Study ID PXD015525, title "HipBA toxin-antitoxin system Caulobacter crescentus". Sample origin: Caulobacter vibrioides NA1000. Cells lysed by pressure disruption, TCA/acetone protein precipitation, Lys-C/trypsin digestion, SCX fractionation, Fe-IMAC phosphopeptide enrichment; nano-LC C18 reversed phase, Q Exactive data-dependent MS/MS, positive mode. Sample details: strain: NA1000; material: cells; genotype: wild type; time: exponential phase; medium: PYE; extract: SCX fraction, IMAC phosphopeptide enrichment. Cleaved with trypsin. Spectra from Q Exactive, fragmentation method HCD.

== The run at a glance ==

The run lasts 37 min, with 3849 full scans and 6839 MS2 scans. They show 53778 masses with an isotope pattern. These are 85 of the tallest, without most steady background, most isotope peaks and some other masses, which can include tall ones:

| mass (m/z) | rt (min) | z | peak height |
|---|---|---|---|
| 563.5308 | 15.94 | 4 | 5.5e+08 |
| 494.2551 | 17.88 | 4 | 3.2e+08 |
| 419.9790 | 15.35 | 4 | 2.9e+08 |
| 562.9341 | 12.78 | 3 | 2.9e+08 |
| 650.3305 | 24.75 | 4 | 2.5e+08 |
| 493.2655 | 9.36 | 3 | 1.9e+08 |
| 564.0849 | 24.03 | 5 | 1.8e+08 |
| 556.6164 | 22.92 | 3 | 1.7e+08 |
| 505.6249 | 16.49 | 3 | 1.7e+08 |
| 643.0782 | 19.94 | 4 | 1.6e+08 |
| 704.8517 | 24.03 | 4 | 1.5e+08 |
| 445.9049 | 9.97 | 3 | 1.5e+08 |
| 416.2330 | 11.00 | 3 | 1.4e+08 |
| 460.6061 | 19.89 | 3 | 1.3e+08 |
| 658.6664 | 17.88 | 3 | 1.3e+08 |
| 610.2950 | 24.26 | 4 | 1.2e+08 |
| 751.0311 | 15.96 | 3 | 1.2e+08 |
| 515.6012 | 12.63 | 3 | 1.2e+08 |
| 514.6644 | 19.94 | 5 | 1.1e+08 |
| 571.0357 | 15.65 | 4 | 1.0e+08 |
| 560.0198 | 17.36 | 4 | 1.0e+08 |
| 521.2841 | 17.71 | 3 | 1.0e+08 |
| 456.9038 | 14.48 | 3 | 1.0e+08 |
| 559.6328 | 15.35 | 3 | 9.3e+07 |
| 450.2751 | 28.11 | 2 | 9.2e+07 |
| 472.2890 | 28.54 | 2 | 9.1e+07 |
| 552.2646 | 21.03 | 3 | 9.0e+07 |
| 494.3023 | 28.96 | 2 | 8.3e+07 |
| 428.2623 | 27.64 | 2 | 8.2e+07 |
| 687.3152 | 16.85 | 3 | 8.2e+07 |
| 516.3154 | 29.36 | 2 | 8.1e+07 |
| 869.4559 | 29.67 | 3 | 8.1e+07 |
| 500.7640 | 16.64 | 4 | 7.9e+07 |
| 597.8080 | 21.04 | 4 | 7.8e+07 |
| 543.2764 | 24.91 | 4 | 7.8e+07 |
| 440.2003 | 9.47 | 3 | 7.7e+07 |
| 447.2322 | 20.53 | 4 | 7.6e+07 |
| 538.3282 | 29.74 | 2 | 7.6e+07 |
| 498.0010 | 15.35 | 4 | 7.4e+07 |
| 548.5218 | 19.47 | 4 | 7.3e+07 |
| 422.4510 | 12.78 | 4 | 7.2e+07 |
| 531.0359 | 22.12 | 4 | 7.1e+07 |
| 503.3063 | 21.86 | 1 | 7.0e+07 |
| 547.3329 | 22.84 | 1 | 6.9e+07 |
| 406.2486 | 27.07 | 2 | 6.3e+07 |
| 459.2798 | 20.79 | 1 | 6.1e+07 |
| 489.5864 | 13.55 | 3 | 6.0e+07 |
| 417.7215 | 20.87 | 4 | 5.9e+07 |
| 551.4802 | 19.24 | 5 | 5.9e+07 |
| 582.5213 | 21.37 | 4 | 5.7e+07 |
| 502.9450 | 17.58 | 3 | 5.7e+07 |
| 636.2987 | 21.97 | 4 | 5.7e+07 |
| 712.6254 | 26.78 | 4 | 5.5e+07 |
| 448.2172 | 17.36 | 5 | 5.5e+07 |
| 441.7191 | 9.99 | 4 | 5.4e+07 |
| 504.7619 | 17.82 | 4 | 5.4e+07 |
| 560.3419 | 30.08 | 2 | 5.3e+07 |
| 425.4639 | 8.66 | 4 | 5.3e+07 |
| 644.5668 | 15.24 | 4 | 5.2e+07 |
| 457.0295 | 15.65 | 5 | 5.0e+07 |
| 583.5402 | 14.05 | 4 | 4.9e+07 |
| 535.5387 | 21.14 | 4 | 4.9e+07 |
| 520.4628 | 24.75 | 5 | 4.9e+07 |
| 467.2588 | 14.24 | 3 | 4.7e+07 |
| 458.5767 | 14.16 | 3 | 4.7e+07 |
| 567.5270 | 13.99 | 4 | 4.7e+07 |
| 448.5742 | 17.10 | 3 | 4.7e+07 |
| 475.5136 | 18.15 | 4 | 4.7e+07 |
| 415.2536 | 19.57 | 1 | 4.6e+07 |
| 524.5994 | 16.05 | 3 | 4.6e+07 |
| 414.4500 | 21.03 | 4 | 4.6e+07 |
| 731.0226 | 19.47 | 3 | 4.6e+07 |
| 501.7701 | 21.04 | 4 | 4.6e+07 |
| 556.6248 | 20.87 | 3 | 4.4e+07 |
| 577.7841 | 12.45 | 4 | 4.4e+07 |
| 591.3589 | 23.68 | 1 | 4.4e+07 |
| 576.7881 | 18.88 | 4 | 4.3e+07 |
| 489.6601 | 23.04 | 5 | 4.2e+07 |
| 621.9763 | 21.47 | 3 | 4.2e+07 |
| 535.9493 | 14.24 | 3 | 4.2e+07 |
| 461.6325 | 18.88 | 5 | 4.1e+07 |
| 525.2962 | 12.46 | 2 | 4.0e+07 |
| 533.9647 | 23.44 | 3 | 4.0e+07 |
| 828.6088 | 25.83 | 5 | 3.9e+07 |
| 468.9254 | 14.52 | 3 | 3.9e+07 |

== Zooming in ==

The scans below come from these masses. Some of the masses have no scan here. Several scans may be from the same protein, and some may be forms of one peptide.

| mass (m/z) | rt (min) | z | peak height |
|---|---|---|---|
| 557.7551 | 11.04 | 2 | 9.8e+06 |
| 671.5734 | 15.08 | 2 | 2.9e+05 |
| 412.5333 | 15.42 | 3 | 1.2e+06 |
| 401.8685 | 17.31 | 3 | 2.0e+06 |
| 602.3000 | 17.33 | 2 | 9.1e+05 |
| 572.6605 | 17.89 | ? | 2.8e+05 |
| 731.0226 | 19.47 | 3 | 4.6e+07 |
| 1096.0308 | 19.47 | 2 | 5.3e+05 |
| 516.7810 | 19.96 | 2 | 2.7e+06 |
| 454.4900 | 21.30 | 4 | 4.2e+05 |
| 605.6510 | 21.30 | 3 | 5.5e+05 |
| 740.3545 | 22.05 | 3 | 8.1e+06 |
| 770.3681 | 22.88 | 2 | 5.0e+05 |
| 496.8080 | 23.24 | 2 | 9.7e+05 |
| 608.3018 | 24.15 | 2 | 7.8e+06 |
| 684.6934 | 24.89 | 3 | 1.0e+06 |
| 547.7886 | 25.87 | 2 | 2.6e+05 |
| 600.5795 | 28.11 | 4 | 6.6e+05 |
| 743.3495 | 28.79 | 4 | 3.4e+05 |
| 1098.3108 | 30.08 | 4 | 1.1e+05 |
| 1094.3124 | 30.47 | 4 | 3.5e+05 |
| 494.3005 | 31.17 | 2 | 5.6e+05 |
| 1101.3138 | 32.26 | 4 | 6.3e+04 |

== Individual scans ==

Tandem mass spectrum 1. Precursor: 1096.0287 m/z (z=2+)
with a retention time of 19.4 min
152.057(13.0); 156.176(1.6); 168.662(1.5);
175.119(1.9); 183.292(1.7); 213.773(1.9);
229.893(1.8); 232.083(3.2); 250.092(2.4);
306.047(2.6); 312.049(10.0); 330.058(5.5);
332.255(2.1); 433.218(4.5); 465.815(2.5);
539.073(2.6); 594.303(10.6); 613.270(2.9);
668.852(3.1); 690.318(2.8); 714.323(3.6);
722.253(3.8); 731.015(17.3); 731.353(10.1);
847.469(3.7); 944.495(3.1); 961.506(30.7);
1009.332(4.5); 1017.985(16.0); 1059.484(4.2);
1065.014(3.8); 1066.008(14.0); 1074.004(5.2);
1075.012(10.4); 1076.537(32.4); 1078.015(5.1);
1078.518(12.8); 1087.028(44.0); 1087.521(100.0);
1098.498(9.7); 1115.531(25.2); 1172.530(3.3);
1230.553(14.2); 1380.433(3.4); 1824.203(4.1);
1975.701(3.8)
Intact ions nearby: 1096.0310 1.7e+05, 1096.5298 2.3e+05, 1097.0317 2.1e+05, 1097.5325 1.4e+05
Peak assignments: [(1087.521, "precursor-NH3²⁺"), (1087.028, "precursor-H2O²⁺"), (1076.537, "y9"), (961.506, "y8"), (1115.531, "b9"), (1017.985, "y17²⁺"), (1230.553, "b10"), (1098.498, "b9-NH3"), (433.218, "b3"), (847.469, "y7"), (944.495, "y8-NH3"), (690.318, "b5"), (175.119, "y1")]
Best match: RFEEQGRPDDNPEVFVTR
Confidence in the match: probable, 90%
Source protein: Adenylate kinase (adk, B8H4F5)

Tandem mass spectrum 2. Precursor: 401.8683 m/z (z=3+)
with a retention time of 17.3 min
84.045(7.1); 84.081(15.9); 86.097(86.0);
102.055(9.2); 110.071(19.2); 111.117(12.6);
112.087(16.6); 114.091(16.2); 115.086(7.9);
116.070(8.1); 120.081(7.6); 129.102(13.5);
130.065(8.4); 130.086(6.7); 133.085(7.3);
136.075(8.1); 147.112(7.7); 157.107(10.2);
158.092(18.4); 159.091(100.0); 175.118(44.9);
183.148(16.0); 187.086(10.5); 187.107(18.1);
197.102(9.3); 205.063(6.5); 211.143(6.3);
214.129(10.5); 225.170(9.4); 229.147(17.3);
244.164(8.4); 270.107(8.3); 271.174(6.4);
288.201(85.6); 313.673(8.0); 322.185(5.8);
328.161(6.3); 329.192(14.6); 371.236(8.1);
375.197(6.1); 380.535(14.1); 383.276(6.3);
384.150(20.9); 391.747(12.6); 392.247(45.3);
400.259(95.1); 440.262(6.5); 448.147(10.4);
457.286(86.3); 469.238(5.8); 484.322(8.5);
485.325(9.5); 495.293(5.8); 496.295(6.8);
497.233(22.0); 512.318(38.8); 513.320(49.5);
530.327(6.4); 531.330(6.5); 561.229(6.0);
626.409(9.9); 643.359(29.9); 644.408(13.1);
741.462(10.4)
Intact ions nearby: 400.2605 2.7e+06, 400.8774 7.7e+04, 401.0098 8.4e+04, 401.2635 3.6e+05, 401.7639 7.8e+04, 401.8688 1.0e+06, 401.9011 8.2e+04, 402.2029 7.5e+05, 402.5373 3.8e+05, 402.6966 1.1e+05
Peak assignments: [(159.091, "Imm-W"), (457.286, "y4"), (86.097, "Imm-L/I"), (643.359, "y5"), (497.233, "b5-CH4SO"), (384.150, "b4-CH4SO"), (229.147, "y4²⁺"), (112.087, "Imm-R-NH3"), (84.081, "Imm-K-NH3"), (380.535, "precursor-CH4SO³⁺"), (129.102, "y1-H2O"), (448.147, "b4"), (102.055, "Imm-E"), (244.164, "y2"), (270.107, "b3-CH4SO"), (313.673, "y5-NH3²⁺"), (147.112, "y1"), (84.045, "Imm-E-H2O"), (130.086, "y1-NH3"), (440.262, "y4-NH3"), (205.063, "b2"), (561.229, "b5"), (322.185, "y5²⁺")]
Best match: M[Oxidation]GENLWGRPK
Confidence in the match: secure, 99%
Source protein: Small ribosomal subunit protein uS4 (rpsD, B8H053)

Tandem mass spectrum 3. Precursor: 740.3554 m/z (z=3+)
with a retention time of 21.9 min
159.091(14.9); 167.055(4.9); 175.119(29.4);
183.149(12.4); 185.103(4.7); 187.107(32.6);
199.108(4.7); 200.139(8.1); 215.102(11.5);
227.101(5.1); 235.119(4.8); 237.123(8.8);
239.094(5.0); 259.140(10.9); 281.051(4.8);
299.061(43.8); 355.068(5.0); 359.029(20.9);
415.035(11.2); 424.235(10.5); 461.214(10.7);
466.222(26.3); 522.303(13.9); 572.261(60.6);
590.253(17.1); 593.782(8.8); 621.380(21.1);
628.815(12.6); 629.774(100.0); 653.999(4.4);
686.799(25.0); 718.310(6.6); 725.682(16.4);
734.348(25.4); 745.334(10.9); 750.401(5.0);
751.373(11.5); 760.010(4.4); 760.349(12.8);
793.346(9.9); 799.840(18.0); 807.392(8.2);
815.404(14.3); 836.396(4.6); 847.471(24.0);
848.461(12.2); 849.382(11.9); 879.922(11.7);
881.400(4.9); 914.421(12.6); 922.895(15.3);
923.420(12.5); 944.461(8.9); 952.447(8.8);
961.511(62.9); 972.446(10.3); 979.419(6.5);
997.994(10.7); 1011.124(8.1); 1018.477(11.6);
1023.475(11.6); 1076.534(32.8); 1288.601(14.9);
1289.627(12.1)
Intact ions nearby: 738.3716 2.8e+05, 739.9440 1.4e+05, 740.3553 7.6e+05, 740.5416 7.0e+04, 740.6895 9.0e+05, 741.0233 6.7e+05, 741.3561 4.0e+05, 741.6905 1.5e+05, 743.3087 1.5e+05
Compared with scan 1, this peptide measures about 28.00 Da heavier. Shared peaks include that scan's y1, y7, y8 and y9. Shifted by that mass: that scan's b3 to 461.214, b5 to 718.310.
Peak assignments: [(629.774, "b10²⁺"), (961.511, "y8"), (572.261, "b9²⁺"), (1076.534, "y9"), (175.119, "y1"), (466.222, "b7²⁺"), (734.348, "precursor-H2O³⁺"), (686.799, "b11²⁺"), (847.471, "y7"), (621.380, "y5"), (799.840, "b13²⁺"), (590.253, "b4"), (1288.601, "y11"), (815.404, "y14²⁺"), (522.303, "y4"), (914.421, "b7-NH3"), (849.382, "b14²⁺"), (879.922, "y15²⁺"), (751.373, "y13²⁺"), (259.140, "y2-NH3"), (461.214, "b3"), (424.235, "y7²⁺"), (972.446, "b16²⁺"), (944.461, "y16²⁺"), (718.310, "b5"), (227.101, "internal PE"), (750.401, "y6"), (185.103, "b1"), (199.108, "internal PE-CO")]
Best match: [Formyl]-RFEEQGRPDDNPEVFVTR
Confidence in the match: probable, 85%
Source protein: Adenylate kinase (adk, B8H4F5)

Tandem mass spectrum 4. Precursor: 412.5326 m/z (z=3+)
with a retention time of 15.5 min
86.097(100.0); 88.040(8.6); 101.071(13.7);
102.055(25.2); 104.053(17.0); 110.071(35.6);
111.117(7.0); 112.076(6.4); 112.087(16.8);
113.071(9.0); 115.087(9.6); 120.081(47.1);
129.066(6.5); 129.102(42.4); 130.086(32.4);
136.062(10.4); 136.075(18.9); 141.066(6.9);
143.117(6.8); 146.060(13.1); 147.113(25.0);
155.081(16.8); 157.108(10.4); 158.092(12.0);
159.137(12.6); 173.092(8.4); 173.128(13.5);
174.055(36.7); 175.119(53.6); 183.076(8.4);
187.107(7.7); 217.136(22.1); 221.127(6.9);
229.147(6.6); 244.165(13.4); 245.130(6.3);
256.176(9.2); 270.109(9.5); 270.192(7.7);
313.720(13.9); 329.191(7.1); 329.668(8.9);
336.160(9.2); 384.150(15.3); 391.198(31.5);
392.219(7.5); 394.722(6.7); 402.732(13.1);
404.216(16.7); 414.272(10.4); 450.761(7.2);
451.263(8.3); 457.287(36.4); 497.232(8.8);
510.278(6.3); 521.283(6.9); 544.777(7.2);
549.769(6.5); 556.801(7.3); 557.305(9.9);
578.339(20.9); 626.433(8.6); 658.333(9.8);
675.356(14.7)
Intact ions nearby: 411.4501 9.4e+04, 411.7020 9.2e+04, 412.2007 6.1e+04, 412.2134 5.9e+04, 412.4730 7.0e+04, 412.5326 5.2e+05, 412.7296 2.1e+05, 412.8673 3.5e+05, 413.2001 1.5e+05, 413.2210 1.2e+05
Compared with scan 2, the neutral mass is about 31.99 Da heavier. The peaks in common include that scan's y1, y2, y4 and y4²⁺. Shifted by that mass: that scan's y5 to 675.356.
Peak assignments: [(86.097, "Imm-L/I"), (129.102, "y1-H2O"), (457.287, "y4"), (130.086, "y1-NH3"), (391.198, "precursor-CH4SO³⁺"), (102.055, "Imm-E"), (147.113, "y1"), (104.053, "Imm-M"), (112.087, "Imm-R-NH3"), (384.150, "b4-CH4SO"), (675.356, "y5"), (244.165, "y2"), (658.333, "y5-NH3"), (270.109, "b3-CH4SO"), (329.668, "y5-NH3²⁺"), (497.232, "b5-CH4SO"), (544.777, "y9²⁺"), (141.066, "b2-CH4SO"), (394.722, "y6²⁺"), (229.147, "y4²⁺")]
Best match: M[Oxidation]GENLW[Dioxidation]GRPK
Confidence in the match: probable, 90%
Source protein: Small ribosomal subunit protein uS4 (rpsD, B8H053)

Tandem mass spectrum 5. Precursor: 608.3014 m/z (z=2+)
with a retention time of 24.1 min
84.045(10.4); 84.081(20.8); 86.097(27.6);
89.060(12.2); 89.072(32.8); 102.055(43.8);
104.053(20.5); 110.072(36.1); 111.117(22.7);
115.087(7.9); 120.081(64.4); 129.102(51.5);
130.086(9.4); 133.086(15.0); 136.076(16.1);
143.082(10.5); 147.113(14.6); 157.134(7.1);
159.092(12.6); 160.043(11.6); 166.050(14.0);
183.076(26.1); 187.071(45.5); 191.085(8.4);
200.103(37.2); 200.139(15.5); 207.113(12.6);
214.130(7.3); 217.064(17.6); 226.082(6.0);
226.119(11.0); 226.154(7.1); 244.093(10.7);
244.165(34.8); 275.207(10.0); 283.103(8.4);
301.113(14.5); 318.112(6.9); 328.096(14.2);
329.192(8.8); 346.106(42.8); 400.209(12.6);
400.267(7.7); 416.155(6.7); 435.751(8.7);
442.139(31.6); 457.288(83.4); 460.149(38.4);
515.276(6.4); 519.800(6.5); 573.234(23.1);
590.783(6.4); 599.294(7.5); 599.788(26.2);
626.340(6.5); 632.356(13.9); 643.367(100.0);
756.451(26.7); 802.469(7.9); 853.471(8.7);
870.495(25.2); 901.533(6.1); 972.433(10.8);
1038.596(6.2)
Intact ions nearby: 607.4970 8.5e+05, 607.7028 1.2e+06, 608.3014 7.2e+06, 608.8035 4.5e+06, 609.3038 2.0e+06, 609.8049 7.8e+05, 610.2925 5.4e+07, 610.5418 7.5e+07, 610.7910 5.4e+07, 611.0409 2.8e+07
Relative to scan 2, this peptide measures about 12.01 Da heavier. Shared peaks include that scan's y1, y2, y4 and y5. Shifted by that mass: that scan's b2 to 217.064, b4 to 460.149, b5 to 573.234.
Peak assignments: [(643.367, "y5"), (457.288, "y4"), (129.102, "y1-H2O"), (187.071, "internal GE"), (102.055, "Imm-E"), (346.106, "b3"), (460.149, "b4"), (244.165, "y2"), (442.139, "b4-H2O"), (86.097, "Imm-L/I"), (756.451, "y6"), (599.788, "precursor-NH3²⁺"), (870.495, "y7"), (573.234, "b5"), (84.081, "Imm-K-NH3"), (104.053, "Imm-M"), (217.064, "b2"), (147.113, "y1"), (301.113, "internal GEN"), (328.096, "b3-H2O"), (159.092, "Imm-W"), (400.209, "internal WGR"), (160.043, "b1"), (972.433, "b8"), (244.093, "internal EN"), (84.045, "Imm-E-H2O"), (130.086, "y1-NH3"), (853.471, "y7-NH3"), (435.751, "y7²⁺"), (283.103, "internal GEN-H2O"), (400.267, "y3"), (599.294, "precursor-H2O²⁺"), (214.130, "internal GR"), (226.154, "y2-H2O"), (318.112, "a3"), (626.340, "y5-NH3"), (226.082, "internal EN-H2O")]
Best match: [Formyl]-MGENLWGRPK
Confidence in the match: probable, 90%
Source protein: Small ribosomal subunit protein uS4 (rpsD, B8H053)

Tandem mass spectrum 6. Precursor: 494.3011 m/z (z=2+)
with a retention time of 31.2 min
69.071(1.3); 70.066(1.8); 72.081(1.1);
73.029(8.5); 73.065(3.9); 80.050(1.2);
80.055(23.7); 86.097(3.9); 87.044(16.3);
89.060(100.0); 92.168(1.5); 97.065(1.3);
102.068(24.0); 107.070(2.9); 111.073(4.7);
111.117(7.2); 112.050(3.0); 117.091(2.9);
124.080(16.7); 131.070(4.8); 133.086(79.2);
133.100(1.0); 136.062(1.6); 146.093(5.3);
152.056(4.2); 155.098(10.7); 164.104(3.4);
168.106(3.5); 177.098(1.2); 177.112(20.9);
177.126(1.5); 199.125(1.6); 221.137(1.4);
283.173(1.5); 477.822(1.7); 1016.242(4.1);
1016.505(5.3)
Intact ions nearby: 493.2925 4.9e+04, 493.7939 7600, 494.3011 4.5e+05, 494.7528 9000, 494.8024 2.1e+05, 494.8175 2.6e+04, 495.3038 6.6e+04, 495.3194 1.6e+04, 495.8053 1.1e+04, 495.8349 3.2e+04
Peak assignments: -
Best match: unidentified

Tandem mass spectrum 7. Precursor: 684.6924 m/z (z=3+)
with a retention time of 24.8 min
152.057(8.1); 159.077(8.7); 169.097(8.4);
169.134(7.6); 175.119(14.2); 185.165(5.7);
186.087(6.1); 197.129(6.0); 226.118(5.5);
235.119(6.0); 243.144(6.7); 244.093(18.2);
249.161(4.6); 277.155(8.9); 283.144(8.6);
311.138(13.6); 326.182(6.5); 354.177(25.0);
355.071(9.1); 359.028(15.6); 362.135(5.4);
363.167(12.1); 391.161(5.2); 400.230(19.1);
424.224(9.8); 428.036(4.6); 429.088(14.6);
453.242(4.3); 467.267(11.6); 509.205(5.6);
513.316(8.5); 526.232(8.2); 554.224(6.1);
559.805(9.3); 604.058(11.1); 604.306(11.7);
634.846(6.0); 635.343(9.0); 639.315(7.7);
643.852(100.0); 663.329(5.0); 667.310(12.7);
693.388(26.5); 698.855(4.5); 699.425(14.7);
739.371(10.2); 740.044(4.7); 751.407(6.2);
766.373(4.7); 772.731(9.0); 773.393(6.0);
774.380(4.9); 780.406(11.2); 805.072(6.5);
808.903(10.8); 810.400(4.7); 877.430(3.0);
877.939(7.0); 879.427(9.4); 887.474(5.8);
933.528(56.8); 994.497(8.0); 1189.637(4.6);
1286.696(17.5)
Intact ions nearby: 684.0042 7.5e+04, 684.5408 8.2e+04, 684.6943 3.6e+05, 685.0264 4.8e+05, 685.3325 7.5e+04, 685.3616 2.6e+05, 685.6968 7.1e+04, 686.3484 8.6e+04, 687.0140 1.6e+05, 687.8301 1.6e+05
Peak assignments: [(643.852, "y13²⁺"), (933.528, "y9"), (693.388, "y14²⁺"), (354.177, "internal PAGQ"), (400.230, "y4"), (244.093, "b3"), (1286.696, "y13"), (175.119, "y1"), (311.138, "internal FY"), (667.310, "b6"), (363.167, "a4"), (467.267, "y9²⁺"), (424.224, "internal FYL"), (559.805, "y11²⁺"), (635.343, "y13-NH3²⁺"), (277.155, "internal YL"), (283.144, "internal FY-CO"), (513.316, "y5"), (169.097, "internal PA"), (526.232, "a5"), (639.315, "a6"), (169.134, "internal VP-CO"), (554.224, "b5"), (186.087, "internal GQ"), (197.129, "internal VP"), (235.119, "internal PH"), (634.846, "y13-H2O²⁺"), (226.118, "internal QP"), (391.161, "b4"), (766.373, "b7"), (1189.637, "y12"), (249.161, "internal YL-CO")]
Best match: AGDFYLVPAGQPHSVLPGAR
Confidence in the match: secure, 99%
Source protein: Mannose-6-phosphate isomerase (CCNA_03259, A0A0H3CEF5)

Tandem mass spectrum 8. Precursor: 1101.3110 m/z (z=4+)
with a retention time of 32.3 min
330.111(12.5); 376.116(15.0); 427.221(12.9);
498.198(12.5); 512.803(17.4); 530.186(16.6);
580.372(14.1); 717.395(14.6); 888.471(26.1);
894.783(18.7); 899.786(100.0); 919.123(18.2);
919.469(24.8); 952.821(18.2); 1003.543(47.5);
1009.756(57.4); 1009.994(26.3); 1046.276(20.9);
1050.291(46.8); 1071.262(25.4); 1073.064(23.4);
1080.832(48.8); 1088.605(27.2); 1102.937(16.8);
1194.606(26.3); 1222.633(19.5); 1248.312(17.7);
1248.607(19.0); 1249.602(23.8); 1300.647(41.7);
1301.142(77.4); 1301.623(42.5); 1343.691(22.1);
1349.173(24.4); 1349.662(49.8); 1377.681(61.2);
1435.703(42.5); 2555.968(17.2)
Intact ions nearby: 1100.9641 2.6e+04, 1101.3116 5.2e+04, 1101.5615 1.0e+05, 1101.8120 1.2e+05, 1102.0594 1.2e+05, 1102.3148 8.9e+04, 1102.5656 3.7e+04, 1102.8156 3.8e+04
Peak assignments: [(899.786, "y23³⁺"), (1301.142, "y22²⁺+i"), (1377.681, "y24²⁺"), (1435.703, "b26²⁺"), (1300.647, "y22²⁺"), (1194.606, "y20²⁺"), (1349.173, "y23²⁺"), (1249.602, "b23-NH3²⁺"), (1073.064, "y18²⁺"), (1222.633, "b11"), (512.803, "y9²⁺"), (530.186, "b5"), (376.116, "b3"), (717.395, "y12²⁺"), (427.221, "internal PTLD")]
Best match: [Formyl]-MDTPGIQIKPLPTLDGPPDNEQEINQVFFDNVRVPVANR
Confidence in the match: outside chance, 30%
Source protein: Acyl-CoA dehydrogenase (CCNA_02215, A0A0H3C9U5), if the peptide is right

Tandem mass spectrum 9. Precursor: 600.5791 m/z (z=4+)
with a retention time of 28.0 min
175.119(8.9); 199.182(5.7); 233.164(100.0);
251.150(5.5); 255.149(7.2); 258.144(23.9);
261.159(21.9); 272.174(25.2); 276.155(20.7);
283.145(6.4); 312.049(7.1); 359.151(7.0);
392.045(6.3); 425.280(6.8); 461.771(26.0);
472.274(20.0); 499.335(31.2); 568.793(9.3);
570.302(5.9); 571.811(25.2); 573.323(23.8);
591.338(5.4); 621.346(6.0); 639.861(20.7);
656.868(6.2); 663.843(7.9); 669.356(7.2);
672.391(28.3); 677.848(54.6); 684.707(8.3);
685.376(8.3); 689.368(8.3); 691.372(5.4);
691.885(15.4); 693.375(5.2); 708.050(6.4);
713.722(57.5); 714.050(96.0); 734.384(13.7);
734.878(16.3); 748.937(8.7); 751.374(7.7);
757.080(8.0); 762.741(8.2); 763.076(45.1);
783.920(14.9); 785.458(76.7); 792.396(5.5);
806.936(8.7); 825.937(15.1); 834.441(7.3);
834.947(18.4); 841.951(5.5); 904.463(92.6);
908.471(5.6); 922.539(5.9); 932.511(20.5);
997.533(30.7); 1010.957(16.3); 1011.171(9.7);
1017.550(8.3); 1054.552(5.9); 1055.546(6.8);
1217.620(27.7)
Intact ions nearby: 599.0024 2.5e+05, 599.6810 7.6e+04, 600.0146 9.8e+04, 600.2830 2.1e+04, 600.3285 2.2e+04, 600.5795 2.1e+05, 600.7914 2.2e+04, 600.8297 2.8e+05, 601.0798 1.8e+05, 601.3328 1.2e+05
Peak assignments: [(233.164, "a2"), (714.050, "y19³⁺+i"), (713.722, "y19³⁺"), (677.848, "y12²⁺"), (672.391, "y6"), (461.771, "y8²⁺"), (571.811, "y10²⁺"), (258.144, "y2-H2O"), (573.323, "y5"), (261.159, "b2"), (276.155, "y2"), (472.274, "y4"), (684.707, "y18³⁺"), (1017.550, "y18-H2O²⁺"), (762.741, "y20³⁺"), (922.539, "y8")]
Best match: LFSTVLRLDPDGYHLVTPVEK
Confidence in the match: secure, 99%
Source protein: DUF1285 domain-containing protein (CCNA_00411, A0A0H3C596)

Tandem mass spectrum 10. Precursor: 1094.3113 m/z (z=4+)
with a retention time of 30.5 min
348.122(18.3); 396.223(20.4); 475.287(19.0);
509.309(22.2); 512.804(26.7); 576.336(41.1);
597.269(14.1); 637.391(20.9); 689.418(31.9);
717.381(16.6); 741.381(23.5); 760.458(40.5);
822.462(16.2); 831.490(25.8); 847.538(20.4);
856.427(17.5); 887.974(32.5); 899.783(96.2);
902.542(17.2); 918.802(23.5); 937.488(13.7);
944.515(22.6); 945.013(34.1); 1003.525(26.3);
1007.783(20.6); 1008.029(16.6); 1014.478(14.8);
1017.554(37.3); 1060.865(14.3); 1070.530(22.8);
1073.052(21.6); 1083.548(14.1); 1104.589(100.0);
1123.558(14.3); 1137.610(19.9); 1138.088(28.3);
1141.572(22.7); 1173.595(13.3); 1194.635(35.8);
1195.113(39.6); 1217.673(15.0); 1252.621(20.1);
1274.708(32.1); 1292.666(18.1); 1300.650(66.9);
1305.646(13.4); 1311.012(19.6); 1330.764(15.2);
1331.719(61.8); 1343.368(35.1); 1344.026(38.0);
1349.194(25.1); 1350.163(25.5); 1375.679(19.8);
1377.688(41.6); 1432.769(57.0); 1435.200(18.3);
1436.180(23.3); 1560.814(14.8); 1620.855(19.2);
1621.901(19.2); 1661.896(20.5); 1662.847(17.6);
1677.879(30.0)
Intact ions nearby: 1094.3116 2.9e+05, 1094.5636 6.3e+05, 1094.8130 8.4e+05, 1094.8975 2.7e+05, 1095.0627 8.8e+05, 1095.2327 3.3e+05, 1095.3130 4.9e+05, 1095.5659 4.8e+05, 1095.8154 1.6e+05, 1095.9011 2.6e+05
Peak assignments: [(899.783, "y23³⁺"), (1300.650, "b24²⁺"), (1377.688, "y24²⁺"), (1194.635, "b11"), (945.013, "y16²⁺+i"), (887.974, "b17²⁺"), (1677.879, "b16"), (512.804, "y9²⁺"), (1349.194, "y23²⁺"), (918.802, "y24³⁺"), (944.515, "y16²⁺"), (509.309, "internal PGIQI"), (1073.052, "y18²⁺"), (396.223, "internal PGIQ"), (1620.855, "b15"), (348.122, "b3"), (1435.200, "y25²⁺"), (856.427, "b8"), (717.381, "y12²⁺"), (1060.865, "y28³⁺"), (597.269, "b6-H2O"), (1173.595, "y31³⁺")]
Best match: MDTPGIQIKPLPTLDGPPDNEQEINQVFFDNVRVPVANR
Confidence in the match: probable, 90%
Source protein: Acyl-CoA dehydrogenase (CCNA_02215, A0A0H3C9U5)

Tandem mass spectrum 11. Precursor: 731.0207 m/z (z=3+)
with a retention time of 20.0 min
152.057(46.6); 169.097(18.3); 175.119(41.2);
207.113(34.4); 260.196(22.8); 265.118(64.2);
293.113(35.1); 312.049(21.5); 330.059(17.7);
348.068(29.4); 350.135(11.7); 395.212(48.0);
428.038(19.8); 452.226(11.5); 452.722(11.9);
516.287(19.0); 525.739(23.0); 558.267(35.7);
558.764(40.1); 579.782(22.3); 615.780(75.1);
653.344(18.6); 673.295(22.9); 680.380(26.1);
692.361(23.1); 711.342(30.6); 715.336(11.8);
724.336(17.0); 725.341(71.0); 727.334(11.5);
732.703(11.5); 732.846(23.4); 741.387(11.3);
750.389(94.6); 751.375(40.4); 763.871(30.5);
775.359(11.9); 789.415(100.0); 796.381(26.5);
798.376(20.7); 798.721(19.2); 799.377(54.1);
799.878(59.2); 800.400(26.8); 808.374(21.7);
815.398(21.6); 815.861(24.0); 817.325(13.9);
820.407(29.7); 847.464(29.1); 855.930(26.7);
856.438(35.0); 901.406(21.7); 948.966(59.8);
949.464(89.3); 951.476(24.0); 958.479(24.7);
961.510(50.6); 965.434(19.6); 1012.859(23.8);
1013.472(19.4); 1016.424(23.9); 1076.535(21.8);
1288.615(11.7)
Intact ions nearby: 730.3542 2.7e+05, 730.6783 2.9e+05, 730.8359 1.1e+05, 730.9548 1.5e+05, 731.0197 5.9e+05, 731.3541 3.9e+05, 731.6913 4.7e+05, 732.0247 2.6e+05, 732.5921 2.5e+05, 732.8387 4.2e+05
The same neutral mass as scan 1, at another charge. Shared peaks include that scan's y1, y7, y8 and y9.
Peak assignments: [(615.780, "b10²⁺"), (725.341, "precursor-NH3³⁺"), (961.510, "y8"), (175.119, "y1"), (751.375, "y13²⁺"), (558.764, "b9²⁺+i"), (558.267, "b9²⁺"), (847.464, "y7"), (673.295, "b5-NH3"), (1076.535, "y9"), (815.398, "y14²⁺"), (1288.615, "y11"), (452.226, "b7²⁺")]
Best match: RFEEQGRPDDNPEVFVTR
Confidence in the match: probable, 90%
Source protein: Adenylate kinase (adk, B8H4F5)

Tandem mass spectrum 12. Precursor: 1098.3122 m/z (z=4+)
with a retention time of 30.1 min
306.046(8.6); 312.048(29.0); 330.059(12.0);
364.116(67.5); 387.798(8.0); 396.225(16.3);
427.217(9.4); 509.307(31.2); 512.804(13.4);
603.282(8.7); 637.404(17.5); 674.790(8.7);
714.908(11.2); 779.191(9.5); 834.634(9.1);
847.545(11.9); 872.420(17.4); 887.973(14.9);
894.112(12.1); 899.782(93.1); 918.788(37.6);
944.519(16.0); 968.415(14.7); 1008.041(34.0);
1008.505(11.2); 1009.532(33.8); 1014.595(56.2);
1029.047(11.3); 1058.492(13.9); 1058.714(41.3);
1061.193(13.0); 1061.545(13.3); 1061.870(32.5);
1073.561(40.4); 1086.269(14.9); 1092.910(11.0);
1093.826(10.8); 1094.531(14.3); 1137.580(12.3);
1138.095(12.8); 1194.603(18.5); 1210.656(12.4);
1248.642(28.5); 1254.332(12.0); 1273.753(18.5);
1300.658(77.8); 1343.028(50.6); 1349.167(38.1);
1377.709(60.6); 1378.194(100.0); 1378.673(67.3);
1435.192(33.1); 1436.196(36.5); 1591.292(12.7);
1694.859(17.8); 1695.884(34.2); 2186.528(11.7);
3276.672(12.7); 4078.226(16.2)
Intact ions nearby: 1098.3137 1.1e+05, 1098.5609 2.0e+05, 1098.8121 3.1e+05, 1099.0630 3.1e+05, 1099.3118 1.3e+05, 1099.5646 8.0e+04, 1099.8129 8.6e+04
Compared with scan 10, this peptide measures about 16.00 Da heavier. The peaks in common include scan 10's y9²⁺, y16²⁺, y23²⁺, y23³⁺, y24²⁺, y24³⁺ and y25²⁺. Shifted by that mass: scan 10's b3 to 364.116, b8 to 872.420, b11 to 1210.656.
Peak assignments: [(899.782, "y23³⁺"), (1300.658, "y22²⁺"), (364.116, "b3"), (1377.709, "y24²⁺"), (1343.028, "y36³⁺"), (1349.167, "y23²⁺"), (918.788, "y24³⁺"), (1695.884, "y30²⁺"), (1435.192, "y25²⁺"), (509.307, "internal PGIQI"), (1194.603, "y20²⁺"), (637.404, "internal PGIQIK"), (872.420, "b8"), (396.225, "internal PGIQ"), (944.519, "y16²⁺"), (887.973, "y15²⁺"), (512.804, "y9²⁺"), (1061.545, "y38⁴⁺"), (3276.672, "y29-NH3"), (1210.656, "b11"), (1137.580, "y19²⁺"), (1093.826, "precursor-H2O⁴⁺"), (427.217, "internal PTLD")]
Best match: M[Oxidation]DTPGIQIKPLPTLDGPPDNEQEINQVFFDNVRVPVANR
Confidence in the match: probable, 90%
Source protein: Acyl-CoA dehydrogenase (CCNA_02215, A0A0H3C9U5)

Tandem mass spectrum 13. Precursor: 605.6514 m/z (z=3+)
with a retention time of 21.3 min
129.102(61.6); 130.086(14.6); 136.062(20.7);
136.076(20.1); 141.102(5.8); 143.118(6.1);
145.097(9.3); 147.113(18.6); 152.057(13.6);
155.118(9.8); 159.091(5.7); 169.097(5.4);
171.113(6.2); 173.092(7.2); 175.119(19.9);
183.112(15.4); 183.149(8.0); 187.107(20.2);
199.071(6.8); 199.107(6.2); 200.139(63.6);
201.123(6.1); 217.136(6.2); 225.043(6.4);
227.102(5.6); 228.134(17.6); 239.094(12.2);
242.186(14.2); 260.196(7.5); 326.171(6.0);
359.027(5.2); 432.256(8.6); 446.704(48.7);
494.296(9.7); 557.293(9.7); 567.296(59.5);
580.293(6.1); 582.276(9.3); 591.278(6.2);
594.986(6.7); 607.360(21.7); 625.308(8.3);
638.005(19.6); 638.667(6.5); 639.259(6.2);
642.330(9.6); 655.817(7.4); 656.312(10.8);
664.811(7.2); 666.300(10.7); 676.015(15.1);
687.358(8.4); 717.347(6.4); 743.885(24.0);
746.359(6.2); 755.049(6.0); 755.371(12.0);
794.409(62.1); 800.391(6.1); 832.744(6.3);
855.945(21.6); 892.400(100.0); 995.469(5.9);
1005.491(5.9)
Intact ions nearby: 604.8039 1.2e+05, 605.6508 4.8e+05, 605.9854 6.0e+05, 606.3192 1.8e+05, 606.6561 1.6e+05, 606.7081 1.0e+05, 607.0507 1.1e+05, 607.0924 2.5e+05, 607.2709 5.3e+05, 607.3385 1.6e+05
Peak assignments: [(200.139, "a2"), (794.409, "y13²⁺"), (129.102, "y1-H2O"), (743.885, "y12²⁺"), (147.113, "y1"), (228.134, "b2"), (130.086, "y1-NH3"), (242.186, "y2-H2O"), (494.296, "y4"), (260.196, "y2")]
Best match: NLTNEEVREHVSFLK
Confidence in the match: probable, 90%
Source protein: TonB-dependent receptor (CCNA_00214, A0A0H3C421)

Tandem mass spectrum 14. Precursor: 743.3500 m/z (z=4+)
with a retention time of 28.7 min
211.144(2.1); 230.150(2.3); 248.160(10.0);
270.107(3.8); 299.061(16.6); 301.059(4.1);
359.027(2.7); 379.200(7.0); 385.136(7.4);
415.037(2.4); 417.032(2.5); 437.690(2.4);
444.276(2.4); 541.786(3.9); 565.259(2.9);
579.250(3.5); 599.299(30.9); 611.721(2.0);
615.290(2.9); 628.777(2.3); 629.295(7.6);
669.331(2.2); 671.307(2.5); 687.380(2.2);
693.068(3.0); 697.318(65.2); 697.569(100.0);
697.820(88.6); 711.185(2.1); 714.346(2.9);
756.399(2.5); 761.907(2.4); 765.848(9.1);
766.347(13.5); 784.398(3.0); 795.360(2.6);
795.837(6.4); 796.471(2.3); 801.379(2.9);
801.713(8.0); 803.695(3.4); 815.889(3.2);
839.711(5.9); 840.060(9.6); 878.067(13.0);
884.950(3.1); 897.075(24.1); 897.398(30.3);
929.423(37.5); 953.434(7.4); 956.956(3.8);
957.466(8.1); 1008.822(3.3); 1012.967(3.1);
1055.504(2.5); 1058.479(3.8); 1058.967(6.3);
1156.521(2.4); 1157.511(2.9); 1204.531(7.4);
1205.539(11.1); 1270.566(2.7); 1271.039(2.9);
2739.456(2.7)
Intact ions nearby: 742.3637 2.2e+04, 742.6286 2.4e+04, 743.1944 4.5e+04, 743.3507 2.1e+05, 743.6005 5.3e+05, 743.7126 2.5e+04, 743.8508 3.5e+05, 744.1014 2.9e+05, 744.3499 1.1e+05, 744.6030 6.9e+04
Peak assignments: [(697.569, "y24⁴⁺+i"), (697.820, "y24⁴⁺+2i"), (697.318, "y24⁴⁺"), (929.423, "y24³⁺"), (599.299, "y10²⁺"), (897.075, "y23³⁺"), (766.347, "y13²⁺+i"), (878.067, "y22³⁺"), (248.160, "y2"), (765.848, "y13²⁺"), (957.466, "y16²⁺+i"), (801.713, "y20³⁺+i"), (385.136, "internal PGDD"), (379.200, "y3"), (541.786, "y9²⁺"), (1058.479, "b10"), (270.107, "internal PGD"), (956.956, "y16²⁺"), (801.379, "y20³⁺"), (795.360, "y7-H2O"), (671.307, "y5"), (230.150, "y2-H2O")]
Best match: IAPGDDFDRAPWVSMDDRLAAYEMTK
Confidence in the match: probable, 90%
Source protein: LacI-family transcriptional regulator (CCNA_02132, A0A0H3C9V7)

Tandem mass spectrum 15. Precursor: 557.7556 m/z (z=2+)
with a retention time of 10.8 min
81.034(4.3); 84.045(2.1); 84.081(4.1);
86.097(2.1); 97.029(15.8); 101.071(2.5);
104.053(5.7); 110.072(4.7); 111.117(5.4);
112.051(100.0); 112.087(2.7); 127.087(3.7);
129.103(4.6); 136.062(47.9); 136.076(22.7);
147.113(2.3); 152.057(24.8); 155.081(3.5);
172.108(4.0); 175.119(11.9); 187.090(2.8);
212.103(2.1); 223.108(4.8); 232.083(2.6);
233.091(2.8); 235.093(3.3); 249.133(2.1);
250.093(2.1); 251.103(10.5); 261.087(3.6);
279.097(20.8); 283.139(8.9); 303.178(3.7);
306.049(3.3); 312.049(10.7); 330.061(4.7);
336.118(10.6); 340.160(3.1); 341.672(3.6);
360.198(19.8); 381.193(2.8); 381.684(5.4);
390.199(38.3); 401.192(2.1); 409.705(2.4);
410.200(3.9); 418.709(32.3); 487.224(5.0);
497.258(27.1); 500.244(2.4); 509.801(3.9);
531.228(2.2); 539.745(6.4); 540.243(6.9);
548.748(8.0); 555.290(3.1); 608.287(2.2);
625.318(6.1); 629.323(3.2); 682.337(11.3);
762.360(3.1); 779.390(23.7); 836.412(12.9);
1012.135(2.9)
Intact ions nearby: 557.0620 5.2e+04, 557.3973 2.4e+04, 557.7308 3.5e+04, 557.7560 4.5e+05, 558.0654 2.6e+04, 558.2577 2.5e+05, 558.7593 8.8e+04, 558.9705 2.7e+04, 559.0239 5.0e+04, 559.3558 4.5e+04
Peak assignments: [(390.199, "y7²⁺"), (418.709, "y8²⁺"), (497.258, "y4"), (779.390, "y7"), (136.076, "Imm-Y"), (279.097, "b2"), (360.198, "y3"), (836.412, "y8"), (175.119, "y1"), (682.337, "y6"), (336.118, "b3"), (251.103, "a2"), (283.139, "internal PGQ"), (548.748, "precursor-H2O²⁺"), (625.318, "y5"), (381.684, "y7-NH3²⁺"), (110.072, "Imm-H"), (410.200, "y8-NH3²⁺"), (127.087, "internal GP-CO"), (303.178, "y2"), (341.672, "y6²⁺"), (261.087, "b2-H2O"), (155.081, "internal GP"), (762.360, "y7-NH3"), (340.160, "internal GPGQ"), (112.087, "Imm-R-NH3"), (101.071, "Imm-Q"), (500.244, "y9²⁺"), (608.287, "y5-NH3"), (212.103, "internal GPG"), (84.045, "Imm-Q-NH3")]
Best match: [Formyl]-SYGPGQHGQR
Confidence in the match: probable, 85%
Source protein: Small ribosomal subunit protein uS4 (rpsD, B8H053)

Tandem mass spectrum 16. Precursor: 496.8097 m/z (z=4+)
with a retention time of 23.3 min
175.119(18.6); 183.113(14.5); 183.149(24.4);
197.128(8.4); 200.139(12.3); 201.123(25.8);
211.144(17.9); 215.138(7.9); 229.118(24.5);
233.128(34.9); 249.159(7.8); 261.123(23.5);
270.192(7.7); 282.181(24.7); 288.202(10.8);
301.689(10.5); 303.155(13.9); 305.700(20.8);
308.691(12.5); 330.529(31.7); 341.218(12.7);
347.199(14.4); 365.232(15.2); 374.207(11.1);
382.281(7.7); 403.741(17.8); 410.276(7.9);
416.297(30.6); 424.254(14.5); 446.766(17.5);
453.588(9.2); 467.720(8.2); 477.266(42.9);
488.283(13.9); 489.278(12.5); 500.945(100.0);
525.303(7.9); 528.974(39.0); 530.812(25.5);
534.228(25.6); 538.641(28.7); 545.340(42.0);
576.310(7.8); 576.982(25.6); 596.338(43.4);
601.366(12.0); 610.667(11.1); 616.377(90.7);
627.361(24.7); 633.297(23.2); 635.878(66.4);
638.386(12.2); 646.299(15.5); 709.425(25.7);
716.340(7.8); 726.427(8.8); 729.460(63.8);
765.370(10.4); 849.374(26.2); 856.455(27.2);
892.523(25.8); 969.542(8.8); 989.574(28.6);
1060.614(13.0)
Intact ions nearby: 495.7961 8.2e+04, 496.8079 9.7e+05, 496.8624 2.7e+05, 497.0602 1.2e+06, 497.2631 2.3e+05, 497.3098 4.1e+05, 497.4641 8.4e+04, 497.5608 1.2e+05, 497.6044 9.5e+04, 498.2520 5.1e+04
Peak assignments: -
Best match: unassigned

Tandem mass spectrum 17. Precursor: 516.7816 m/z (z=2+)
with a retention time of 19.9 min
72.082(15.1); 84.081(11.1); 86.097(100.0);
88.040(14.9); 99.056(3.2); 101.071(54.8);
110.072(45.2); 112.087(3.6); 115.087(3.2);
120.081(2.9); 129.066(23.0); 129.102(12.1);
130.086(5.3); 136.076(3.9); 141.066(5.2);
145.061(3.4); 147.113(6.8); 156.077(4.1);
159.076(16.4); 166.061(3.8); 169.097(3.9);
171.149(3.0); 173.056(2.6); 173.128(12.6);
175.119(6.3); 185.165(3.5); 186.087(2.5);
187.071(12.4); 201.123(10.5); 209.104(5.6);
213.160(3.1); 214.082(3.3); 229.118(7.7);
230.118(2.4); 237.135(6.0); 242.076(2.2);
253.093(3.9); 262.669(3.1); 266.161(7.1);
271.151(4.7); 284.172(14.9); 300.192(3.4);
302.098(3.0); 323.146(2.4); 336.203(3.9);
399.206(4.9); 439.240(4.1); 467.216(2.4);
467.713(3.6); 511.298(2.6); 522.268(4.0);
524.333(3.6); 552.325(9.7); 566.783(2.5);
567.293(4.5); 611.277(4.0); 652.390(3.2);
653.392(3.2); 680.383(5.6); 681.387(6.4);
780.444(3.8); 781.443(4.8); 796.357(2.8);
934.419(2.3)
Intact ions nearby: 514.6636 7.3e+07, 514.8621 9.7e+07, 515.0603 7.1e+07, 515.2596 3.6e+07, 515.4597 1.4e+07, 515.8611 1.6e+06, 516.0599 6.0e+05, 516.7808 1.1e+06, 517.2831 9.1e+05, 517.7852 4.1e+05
Peak assignments: -
Best match: no peptide assigned

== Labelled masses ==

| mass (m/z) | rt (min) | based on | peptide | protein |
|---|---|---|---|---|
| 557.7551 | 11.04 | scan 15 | [Formyl]-SYGPGQHGQR | rpsD |
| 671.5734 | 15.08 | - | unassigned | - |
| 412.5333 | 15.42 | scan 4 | M[Oxidation]GENLW[Dioxidation]GRPK | rpsD |
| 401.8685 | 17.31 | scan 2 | M[Oxidation]GENLWGRPK | rpsD |
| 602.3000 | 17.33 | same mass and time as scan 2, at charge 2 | M[Oxidation]GENLWGRPK | rpsD |
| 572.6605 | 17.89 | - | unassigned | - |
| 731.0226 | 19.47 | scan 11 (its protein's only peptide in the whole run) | RFEEQGRPDDNPEVFVTR | adk (rests on one peptide) |
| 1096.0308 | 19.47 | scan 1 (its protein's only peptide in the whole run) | RFEEQGRPDDNPEVFVTR | adk (rests on one peptide) |
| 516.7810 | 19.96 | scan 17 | unassigned | - |
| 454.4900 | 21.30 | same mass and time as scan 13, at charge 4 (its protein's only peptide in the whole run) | NLTNEEVREHVSFLK | TonB-dependent receptor (A0A0H3C421) (rests on one peptide) |
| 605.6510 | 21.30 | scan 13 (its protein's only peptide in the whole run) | NLTNEEVREHVSFLK | TonB-dependent receptor (A0A0H3C421) (rests on one peptide) |
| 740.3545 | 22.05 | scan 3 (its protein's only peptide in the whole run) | [Formyl]-RFEEQGRPDDNPEVFVTR | adk (rests on one peptide) |
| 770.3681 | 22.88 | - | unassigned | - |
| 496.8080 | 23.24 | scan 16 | unassigned | - |
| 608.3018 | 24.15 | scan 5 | [Formyl]-MGENLWGRPK | rpsD |
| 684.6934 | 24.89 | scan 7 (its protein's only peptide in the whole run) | AGDFYLVPAGQPHSVLPGAR | Mannose-6-phosphate isomerase (A0A0H3CEF5) (rests on one peptide) |
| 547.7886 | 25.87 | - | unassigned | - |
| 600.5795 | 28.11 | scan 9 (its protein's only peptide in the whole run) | LFSTVLRLDPDGYHLVTPVEK | DUF1285 domain-containing protein (A0A0H3C596) (rests on one peptide) |
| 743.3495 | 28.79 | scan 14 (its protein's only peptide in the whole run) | IAPGDDFDRAPWVSMDDRLAAYEMTK | LacI-family transcriptional regulator (A0A0H3C9V7) (rests on one peptide) |
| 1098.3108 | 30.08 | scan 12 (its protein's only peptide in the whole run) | M[Oxidation]DTPGIQIKPLPTLDGPPDNEQEINQVFFDNVRVPVANR | Acyl-CoA dehydrogenase (A0A0H3C9U5) (rests on one peptide) |
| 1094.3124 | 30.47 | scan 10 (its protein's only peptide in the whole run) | MDTPGIQIKPLPTLDGPPDNEQEINQVFFDNVRVPVANR | Acyl-CoA dehydrogenase (A0A0H3C9U5) (rests on one peptide) |
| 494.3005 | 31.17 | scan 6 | unassigned | - |
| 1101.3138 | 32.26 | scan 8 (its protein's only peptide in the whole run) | [Formyl]-MDTPGIQIKPLPTLDGPPDNEQEINQVFFDNVRVPVANR (only a guess) | Acyl-CoA dehydrogenase (A0A0H3C9U5), if the peptide is right (rests on one peptide) |

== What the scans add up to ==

- Scans 2, 4, 5 and 15: 2 peptides of Small ribosomal subunit protein uS4 (rpsD, B8H053). These scans cover residues 15-24 and 31-40 of its 205 residues.